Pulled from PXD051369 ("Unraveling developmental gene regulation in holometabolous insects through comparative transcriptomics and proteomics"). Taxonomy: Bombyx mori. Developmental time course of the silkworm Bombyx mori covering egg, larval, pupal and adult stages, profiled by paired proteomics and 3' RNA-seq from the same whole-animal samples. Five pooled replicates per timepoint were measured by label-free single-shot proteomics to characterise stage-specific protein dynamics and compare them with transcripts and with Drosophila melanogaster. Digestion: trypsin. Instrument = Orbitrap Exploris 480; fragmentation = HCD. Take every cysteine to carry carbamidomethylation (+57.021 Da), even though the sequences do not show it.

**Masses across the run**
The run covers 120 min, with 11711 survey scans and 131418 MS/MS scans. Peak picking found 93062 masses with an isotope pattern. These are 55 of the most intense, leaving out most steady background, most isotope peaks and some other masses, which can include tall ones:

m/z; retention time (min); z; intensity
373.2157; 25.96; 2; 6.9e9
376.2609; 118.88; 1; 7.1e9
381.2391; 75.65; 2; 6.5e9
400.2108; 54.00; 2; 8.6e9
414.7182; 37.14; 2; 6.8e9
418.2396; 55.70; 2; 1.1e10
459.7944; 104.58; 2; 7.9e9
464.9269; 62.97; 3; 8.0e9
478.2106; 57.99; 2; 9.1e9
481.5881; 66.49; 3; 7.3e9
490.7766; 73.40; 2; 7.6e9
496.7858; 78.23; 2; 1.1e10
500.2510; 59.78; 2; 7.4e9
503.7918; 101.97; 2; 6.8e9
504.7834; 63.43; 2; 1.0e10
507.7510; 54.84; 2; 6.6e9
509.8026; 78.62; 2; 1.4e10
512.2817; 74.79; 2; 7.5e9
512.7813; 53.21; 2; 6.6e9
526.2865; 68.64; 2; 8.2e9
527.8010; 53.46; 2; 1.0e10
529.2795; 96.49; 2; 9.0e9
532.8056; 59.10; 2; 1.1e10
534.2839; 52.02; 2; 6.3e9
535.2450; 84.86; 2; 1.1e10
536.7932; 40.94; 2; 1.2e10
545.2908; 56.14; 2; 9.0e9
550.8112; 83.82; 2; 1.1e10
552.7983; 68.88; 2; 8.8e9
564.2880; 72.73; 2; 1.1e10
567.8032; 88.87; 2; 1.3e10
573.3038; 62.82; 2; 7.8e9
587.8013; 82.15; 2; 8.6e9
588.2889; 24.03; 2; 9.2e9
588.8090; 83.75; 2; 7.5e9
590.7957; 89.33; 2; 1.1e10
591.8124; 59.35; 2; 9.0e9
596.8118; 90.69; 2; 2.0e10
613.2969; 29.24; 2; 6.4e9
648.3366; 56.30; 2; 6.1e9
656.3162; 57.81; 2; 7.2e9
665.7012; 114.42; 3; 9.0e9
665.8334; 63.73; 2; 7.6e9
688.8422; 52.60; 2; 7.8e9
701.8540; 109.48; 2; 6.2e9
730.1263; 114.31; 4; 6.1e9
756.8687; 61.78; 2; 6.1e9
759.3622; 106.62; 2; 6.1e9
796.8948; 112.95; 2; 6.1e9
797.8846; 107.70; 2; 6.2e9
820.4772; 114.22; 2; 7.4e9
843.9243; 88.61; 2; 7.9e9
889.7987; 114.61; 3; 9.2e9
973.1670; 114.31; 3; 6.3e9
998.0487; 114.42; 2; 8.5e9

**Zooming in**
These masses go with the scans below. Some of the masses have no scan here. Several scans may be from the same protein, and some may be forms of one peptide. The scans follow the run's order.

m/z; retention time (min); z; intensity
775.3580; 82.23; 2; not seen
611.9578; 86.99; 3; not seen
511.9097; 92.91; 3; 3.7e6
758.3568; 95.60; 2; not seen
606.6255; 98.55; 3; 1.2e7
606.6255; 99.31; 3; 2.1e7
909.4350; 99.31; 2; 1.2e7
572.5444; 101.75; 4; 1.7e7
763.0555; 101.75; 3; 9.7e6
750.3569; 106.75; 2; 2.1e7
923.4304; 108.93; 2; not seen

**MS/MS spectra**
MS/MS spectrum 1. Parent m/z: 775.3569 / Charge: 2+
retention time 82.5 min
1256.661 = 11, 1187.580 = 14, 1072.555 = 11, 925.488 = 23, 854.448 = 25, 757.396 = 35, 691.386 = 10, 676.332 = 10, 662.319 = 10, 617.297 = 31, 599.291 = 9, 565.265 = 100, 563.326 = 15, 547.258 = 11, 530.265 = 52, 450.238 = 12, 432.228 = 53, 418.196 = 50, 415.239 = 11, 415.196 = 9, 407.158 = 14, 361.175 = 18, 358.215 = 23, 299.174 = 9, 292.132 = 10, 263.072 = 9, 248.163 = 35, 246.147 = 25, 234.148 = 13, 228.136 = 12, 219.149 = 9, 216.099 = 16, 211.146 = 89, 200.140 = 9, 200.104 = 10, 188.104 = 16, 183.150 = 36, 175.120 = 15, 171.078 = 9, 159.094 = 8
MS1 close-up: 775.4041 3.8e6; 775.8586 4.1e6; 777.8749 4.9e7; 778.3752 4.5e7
Best candidate: NTM[Oxidation]DFAYQLW[Oxidation]TK
Assignment confidence: probable
Source protein: Low molecular mass lipoprotein PBMHP-6 (P09334)
Annotated peaks: 248.163 y2; 450.238 y3; 563.326 y4; 691.386 y5; 854.448 y6; 925.488 y7; 1072.555 y8; 1187.580 y9; 216.099 b2; 432.228 y3-H2O; 188.104 a2; 159.094 W immonium

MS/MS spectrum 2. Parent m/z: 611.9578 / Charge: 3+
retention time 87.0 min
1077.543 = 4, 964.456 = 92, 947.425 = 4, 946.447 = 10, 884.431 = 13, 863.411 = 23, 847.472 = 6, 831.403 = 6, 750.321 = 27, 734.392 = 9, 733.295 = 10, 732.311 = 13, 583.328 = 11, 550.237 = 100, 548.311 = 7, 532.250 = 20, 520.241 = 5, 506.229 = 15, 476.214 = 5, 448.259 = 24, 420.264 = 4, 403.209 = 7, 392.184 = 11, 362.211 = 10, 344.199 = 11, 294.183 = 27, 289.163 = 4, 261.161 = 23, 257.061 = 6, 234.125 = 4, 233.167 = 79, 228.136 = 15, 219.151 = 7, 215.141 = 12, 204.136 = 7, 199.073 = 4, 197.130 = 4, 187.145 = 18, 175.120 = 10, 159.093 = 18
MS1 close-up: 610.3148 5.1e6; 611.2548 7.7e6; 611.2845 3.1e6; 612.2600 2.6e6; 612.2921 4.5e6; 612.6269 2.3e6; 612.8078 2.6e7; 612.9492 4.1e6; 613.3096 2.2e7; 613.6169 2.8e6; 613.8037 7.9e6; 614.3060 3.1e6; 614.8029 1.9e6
Best candidate: NTM[Oxidation]DFAYQLWTKDGK
Assignment confidence: probable
Source protein: Low molecular mass lipoprotein PBMHP-6 (P09334)
Annotated peaks: 204.136 y2; 548.311 y5; 734.392 y6; 847.472 y7; 199.073 b2-NH3; 159.093 W immonium

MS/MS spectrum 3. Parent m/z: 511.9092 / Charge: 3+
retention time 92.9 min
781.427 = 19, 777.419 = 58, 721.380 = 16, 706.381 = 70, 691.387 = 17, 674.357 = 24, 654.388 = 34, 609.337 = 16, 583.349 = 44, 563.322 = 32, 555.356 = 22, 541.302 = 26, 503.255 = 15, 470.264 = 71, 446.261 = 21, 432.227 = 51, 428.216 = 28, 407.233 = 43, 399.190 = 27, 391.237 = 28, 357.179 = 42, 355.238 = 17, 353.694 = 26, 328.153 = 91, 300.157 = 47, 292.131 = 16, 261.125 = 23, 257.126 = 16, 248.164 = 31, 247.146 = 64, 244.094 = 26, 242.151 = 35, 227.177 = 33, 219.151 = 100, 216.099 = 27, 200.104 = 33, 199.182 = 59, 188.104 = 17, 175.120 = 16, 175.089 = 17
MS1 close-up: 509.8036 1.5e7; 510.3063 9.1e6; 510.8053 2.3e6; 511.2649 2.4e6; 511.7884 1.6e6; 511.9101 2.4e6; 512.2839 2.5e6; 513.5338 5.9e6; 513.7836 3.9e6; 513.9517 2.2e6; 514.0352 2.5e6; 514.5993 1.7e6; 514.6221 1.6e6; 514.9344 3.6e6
Best candidate: NTMDFAYQLW[Oxidation]TK
Assignment confidence: outside chance
Source protein: Low molecular mass lipoprotein PBMHP-6 (P09334), if the peptide is right
Annotated peaks: 248.164 y2; 563.322 y4; 691.387 y5; 216.099 b2; 432.227 y3-H2O; 674.357 y5-NH3; 188.104 a2

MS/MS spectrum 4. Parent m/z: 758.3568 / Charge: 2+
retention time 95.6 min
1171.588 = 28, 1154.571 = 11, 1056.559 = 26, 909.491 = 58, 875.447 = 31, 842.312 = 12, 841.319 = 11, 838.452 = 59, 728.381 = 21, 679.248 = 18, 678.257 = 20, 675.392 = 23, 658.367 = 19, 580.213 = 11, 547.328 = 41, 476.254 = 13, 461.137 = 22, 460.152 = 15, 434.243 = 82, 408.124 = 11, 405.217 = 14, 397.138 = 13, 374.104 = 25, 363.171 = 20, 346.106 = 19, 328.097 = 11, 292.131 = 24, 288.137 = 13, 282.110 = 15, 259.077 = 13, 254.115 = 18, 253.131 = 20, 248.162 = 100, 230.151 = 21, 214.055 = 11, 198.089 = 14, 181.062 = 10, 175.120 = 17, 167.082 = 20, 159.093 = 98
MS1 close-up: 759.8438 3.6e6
Best candidate: NT[Dehydrated]M[Oxidation]DFAYQLWTK
Assignment confidence: probable
Source protein: Low molecular mass lipoprotein PBMHP-6 (P09334)
Annotated peaks: 248.162 y2; 434.243 y3; 547.328 y4; 675.392 y5; 838.452 y6; 909.491 y7; 1056.559 y8; 1171.588 y9; 198.089 b2; 460.152 b4; 678.257 b6; 841.319 b7; 230.151 y2-H2O; 658.367 y5-NH3; 1154.571 y9-NH3; 181.062 b2-NH3; 328.097 b3-NH3; 288.137 int(WT); 292.131 int(YQ); 363.171 int(AYQ); 405.217 int(YQL); 476.254 int(AYQL); 159.093 W immonium

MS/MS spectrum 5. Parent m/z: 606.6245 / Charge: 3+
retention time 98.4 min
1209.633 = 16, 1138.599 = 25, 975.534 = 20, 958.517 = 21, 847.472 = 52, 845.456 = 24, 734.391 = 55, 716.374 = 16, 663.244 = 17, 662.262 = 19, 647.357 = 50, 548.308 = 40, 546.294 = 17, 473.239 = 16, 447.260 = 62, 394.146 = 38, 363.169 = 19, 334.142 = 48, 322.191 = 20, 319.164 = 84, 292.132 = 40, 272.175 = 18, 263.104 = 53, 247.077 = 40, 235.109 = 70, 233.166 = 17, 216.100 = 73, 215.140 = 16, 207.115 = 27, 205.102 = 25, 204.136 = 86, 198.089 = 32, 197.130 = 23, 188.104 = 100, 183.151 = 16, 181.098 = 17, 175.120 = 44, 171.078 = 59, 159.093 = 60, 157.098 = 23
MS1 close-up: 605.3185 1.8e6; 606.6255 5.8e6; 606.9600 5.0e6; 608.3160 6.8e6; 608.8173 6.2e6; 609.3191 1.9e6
Relative to scan 2, this peptide measures about 16.00 Da lighter. The peaks in common include that scan's y2, y5, y6 and y7.
Best candidate: NTMDFAYQLWTKDGK
Assignment confidence: secure
Source protein: Low molecular mass lipoprotein PBMHP-6 (P09334)
Annotated peaks: 204.136 y2; 319.164 y3; 447.260 y4; 548.308 y5; 734.391 y6; 847.472 y7; 975.534 y8; 1138.599 y9; 1209.633 y10; 216.100 b2; 716.374 y6-H2O; 198.089 b2-H2O; 662.262 b6-H2O; 663.244 b6-NH3; 188.104 a2; 207.115 int(AY-CO); 235.109 int(AY); 247.077 int(MD); 263.104 int(DF); 292.132 int(YQ); 334.142 int(DFA); 363.169 int(AYQ); 394.146 int(MDF); 159.093 W immonium

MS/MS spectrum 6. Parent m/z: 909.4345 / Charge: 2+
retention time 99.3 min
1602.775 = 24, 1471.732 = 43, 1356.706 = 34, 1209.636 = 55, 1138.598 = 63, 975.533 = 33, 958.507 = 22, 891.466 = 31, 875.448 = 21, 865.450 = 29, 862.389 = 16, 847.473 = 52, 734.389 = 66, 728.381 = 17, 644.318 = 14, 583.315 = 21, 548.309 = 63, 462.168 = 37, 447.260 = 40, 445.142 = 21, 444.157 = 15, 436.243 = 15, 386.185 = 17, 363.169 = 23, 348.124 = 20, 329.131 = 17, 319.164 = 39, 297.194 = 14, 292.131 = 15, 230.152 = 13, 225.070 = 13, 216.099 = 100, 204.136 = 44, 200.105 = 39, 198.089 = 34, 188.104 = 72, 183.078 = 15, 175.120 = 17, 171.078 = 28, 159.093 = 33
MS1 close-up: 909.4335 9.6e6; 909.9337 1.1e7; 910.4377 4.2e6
The same neutral mass as scan 5, at another charge. Shared peaks include scan 5's y3, y4, y5, y6, y7, y8, y9 and y10.
Best candidate: NTMDFAYQLWTKDGK
Assignment confidence: secure
Source protein: Low molecular mass lipoprotein PBMHP-6 (P09334)
Annotated peaks: 204.136 y2; 319.164 y3; 447.260 y4; 548.309 y5; 734.389 y6; 847.473 y7; 975.533 y8; 1138.598 y9; 1209.636 y10; 1356.706 y11; 1471.732 y12; 1602.775 y13; 216.099 b2; 462.168 b4; 958.507 y8-NH3; 198.089 b2-H2O; 329.131 b3-H2O; 444.157 b4-H2O; 445.142 b4-NH3; 188.104 a2; 230.152 int(TK); 292.131 int(YQ); 348.124 int(TMD); 363.169 int(AYQ); 159.093 W immonium

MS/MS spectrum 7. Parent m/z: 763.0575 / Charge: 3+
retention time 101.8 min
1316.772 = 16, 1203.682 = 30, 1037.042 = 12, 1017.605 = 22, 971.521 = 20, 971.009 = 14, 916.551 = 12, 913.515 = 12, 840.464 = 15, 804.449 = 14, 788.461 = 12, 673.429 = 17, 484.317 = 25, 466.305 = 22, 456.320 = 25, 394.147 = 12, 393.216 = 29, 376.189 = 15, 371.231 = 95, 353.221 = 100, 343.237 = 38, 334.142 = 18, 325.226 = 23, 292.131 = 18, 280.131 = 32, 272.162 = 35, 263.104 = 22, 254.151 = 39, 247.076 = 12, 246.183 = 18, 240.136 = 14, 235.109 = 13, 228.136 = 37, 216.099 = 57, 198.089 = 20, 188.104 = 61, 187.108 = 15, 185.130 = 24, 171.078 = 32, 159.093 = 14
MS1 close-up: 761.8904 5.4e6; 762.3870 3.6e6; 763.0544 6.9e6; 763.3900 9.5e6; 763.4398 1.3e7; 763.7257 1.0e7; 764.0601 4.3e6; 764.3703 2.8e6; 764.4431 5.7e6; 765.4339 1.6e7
Against scan 6, this peptide measures about 469.30 Da heavier. Shared peaks include scan 6's b2. Moved by the same mass: scan 6's y2 to 673.429 (y6 here), y3 to 788.461 (y7 here), y4 to 916.551 (y8 here), y5 to 1017.605 (y9 here), y6 to 1203.682 (y10 here).
Best candidate: NTMDFAYQLWTKDGKEIVK
Assignment confidence: secure
Source protein: Low molecular mass lipoprotein PBMHP-6 (P09334)
Annotated peaks: 246.183 y2; 673.429 y6; 788.461 y7; 916.551 y8; 1017.605 y9; 1203.682 y10; 1316.772 y11; 804.449 y13++; 971.009 y16++; 216.099 b2; 198.089 b2-H2O; 188.104 a2; 334.142 int(DFA); 353.221 int(KEI-H2O); 371.231 int(KEI); 394.147 int(MDF); 159.093 W immonium

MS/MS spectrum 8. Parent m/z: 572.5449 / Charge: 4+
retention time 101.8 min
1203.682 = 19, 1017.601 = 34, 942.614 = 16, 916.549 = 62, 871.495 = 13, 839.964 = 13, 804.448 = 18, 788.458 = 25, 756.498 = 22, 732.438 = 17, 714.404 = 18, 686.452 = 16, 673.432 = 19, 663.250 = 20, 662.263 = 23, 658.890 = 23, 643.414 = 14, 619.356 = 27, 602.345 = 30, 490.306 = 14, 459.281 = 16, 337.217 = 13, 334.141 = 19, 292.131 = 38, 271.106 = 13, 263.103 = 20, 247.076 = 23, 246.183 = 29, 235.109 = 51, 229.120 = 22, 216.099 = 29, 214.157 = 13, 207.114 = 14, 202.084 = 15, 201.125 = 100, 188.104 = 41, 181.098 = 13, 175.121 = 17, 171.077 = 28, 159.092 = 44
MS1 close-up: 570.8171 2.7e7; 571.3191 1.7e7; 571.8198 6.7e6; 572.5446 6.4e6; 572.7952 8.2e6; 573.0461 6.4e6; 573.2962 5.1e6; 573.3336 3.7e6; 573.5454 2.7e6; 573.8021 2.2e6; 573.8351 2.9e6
The same neutral mass as scan 7, at another charge and at about the same time. Recurring here: scan 7's b2, y2, y6, y7, y8, y9, y10 and y13++.
Best candidate: NTMDFAYQLWTKDGKEIVK
Assignment confidence: secure
Source protein: Low molecular mass lipoprotein PBMHP-6 (P09334)
Annotated peaks: 246.183 y2; 673.432 y6; 337.217 y6++; 788.458 y7; 916.549 y8; 1017.601 y9; 1203.682 y10; 602.345 y10++; 658.890 y11++; 804.448 y13++; 839.964 y14++; 216.099 b2; 714.404 y12-NH3++; 662.263 b6-H2O; 663.250 b6-NH3; 188.104 a2; 207.114 int(AY-CO); 235.109 int(AY); 247.076 int(MD); 263.103 int(DF); 292.131 int(YQ); 334.141 int(DFA); 159.092 W immonium

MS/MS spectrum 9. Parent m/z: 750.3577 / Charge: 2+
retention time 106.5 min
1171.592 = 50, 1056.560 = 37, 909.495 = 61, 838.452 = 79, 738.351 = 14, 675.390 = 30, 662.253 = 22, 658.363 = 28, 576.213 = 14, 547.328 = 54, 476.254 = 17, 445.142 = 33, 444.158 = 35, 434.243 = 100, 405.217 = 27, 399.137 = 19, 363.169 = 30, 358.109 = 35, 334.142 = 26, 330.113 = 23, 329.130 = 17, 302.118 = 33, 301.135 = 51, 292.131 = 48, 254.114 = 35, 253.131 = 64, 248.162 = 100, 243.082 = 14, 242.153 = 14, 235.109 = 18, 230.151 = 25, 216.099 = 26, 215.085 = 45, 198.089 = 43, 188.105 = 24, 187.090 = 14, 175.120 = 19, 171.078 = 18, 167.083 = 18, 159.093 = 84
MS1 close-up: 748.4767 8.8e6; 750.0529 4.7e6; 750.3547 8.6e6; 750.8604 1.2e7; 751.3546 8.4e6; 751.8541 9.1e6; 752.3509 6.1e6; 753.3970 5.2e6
Best candidate: NTMD[Dehydrated]FAYQLWTK
Assignment confidence: uncertain
Alternative assignments: NT[Dehydrated]MDFAYQLWTK [outside chance]
Source protein: Low molecular mass lipoprotein PBMHP-6 (P09334), if the peptide is right
Annotated peaks for the leading candidate: 248.162 y2; 434.243 y3; 547.328 y4; 675.390 y5; 838.452 y6; 909.495 y7; 1056.560 y8; 216.099 b2; 444.158 b4; 230.151 y2-H2O; 658.363 y5-NH3; 198.089 b2-H2O; 329.130 b3-H2O; 330.113 b3-NH3; 188.105 a2; 235.109 int(AY); 242.153 int(QL); 292.131 int(YQ); 363.169 int(AYQ); 405.217 int(YQL); 476.254 int(AYQL); 159.093 W immonium

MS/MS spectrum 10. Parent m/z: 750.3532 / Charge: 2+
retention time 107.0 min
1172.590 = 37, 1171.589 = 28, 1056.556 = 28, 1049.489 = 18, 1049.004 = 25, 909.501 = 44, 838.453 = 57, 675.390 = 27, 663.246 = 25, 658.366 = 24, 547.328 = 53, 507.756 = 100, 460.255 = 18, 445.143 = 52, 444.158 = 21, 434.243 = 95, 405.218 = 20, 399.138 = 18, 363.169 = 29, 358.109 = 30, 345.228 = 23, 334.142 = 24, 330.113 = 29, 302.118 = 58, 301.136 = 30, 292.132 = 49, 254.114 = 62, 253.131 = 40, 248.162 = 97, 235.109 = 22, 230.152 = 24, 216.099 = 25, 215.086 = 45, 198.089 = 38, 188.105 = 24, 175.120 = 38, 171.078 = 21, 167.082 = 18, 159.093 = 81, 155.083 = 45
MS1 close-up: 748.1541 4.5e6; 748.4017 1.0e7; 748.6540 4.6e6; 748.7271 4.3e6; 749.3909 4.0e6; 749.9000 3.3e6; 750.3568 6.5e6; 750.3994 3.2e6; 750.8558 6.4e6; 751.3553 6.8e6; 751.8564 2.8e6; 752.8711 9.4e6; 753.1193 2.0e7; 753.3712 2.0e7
Best candidate: NTMD[Dehydrated]FAYQLWTK
Assignment confidence: outside chance
Alternative assignments: NT[Dehydrated]MDFAYQLWTK [outside chance]
Source protein: Low molecular mass lipoprotein PBMHP-6 (P09334), if the peptide is right
Annotated peaks for the leading candidate: 248.162 y2; 434.243 y3; 547.328 y4; 675.390 y5; 838.453 y6; 1056.556 y8; 216.099 b2; 444.158 b4; 230.152 y2-H2O; 658.366 y5-NH3; 198.089 b2-H2O; 330.113 b3-NH3; 188.105 a2; 235.109 int(AY); 292.132 int(YQ); 363.169 int(AYQ); 405.218 int(YQL); 159.093 W immonium

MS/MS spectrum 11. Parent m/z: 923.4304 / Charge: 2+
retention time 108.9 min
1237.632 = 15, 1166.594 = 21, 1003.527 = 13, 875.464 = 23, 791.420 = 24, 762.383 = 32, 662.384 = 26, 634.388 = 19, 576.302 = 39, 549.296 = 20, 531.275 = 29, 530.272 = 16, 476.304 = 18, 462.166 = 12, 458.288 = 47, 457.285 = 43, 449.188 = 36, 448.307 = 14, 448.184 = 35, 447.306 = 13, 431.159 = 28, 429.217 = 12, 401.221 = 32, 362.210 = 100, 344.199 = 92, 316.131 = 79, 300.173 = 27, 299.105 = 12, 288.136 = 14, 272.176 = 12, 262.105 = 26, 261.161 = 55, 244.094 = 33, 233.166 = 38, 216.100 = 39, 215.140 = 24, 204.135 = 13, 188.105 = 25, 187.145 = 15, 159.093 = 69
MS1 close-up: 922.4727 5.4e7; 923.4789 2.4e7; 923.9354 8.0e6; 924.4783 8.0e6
Against scan 6, the neutral mass is about 27.99 Da heavier. Recurring here: scan 6's b2, b4 and y2. Moved by the same mass: that scan's y5 to 576.302, y6 to 762.383, y7 to 875.464, y8 to 1003.527, y9 to 1166.594.
Best candidate: NTMDFAYQLWTK[Formyl]DGK
Assignment confidence: favoured
Source protein: Low molecular mass lipoprotein PBMHP-6 (P09334), if the peptide is right
Annotated peaks: 204.135 y2; 576.302 y5; 762.383 y6; 875.464 y7; 1003.527 y8; 1166.594 y9; 1237.632 y10; 216.100 b2; 462.166 b4; 188.105 a2; 401.221 int(LWT); 159.093 W immonium

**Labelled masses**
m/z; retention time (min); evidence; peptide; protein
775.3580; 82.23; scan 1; NTM[Oxidation]DFAYQLW[Oxidation]TK; Low molecular mass lipoprotein PBMHP-6 (P09334)
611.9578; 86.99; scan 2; NTM[Oxidation]DFAYQLWTKDGK; Low molecular mass lipoprotein PBMHP-6 (P09334)
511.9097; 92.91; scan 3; NTMDFAYQLW[Oxidation]TK (only a guess); Low molecular mass lipoprotein PBMHP-6 (P09334), if the peptide is right
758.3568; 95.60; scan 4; NT[Dehydrated]M[Oxidation]DFAYQLWTK; Low molecular mass lipoprotein PBMHP-6 (P09334)
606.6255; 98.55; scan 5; NTMDFAYQLWTKDGK; Low molecular mass lipoprotein PBMHP-6 (P09334)
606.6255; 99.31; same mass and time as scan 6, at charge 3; NTMDFAYQLWTKDGK; Low molecular mass lipoprotein PBMHP-6 (P09334)
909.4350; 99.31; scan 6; NTMDFAYQLWTKDGK; Low molecular mass lipoprotein PBMHP-6 (P09334)
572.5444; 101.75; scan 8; NTMDFAYQLWTKDGKEIVK; Low molecular mass lipoprotein PBMHP-6 (P09334)
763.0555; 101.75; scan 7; NTMDFAYQLWTKDGKEIVK; Low molecular mass lipoprotein PBMHP-6 (P09334)
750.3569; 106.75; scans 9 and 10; NTMD[Dehydrated]FAYQLWTK (only a guess); Low molecular mass lipoprotein PBMHP-6 (P09334), if the peptide is right
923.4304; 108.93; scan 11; NTMDFAYQLWTK[Formyl]DGK (uncertain); Low molecular mass lipoprotein PBMHP-6 (P09334), if the peptide is right

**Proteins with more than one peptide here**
- Scans 1, 2, 4, 5, 6, 7 and 8: 3 peptides of Low molecular mass lipoprotein PBMHP-6 (P09334). These scans cover residues 75-93 of its 256 residues. Scans 3, 9, 10 and 11 may belong here too.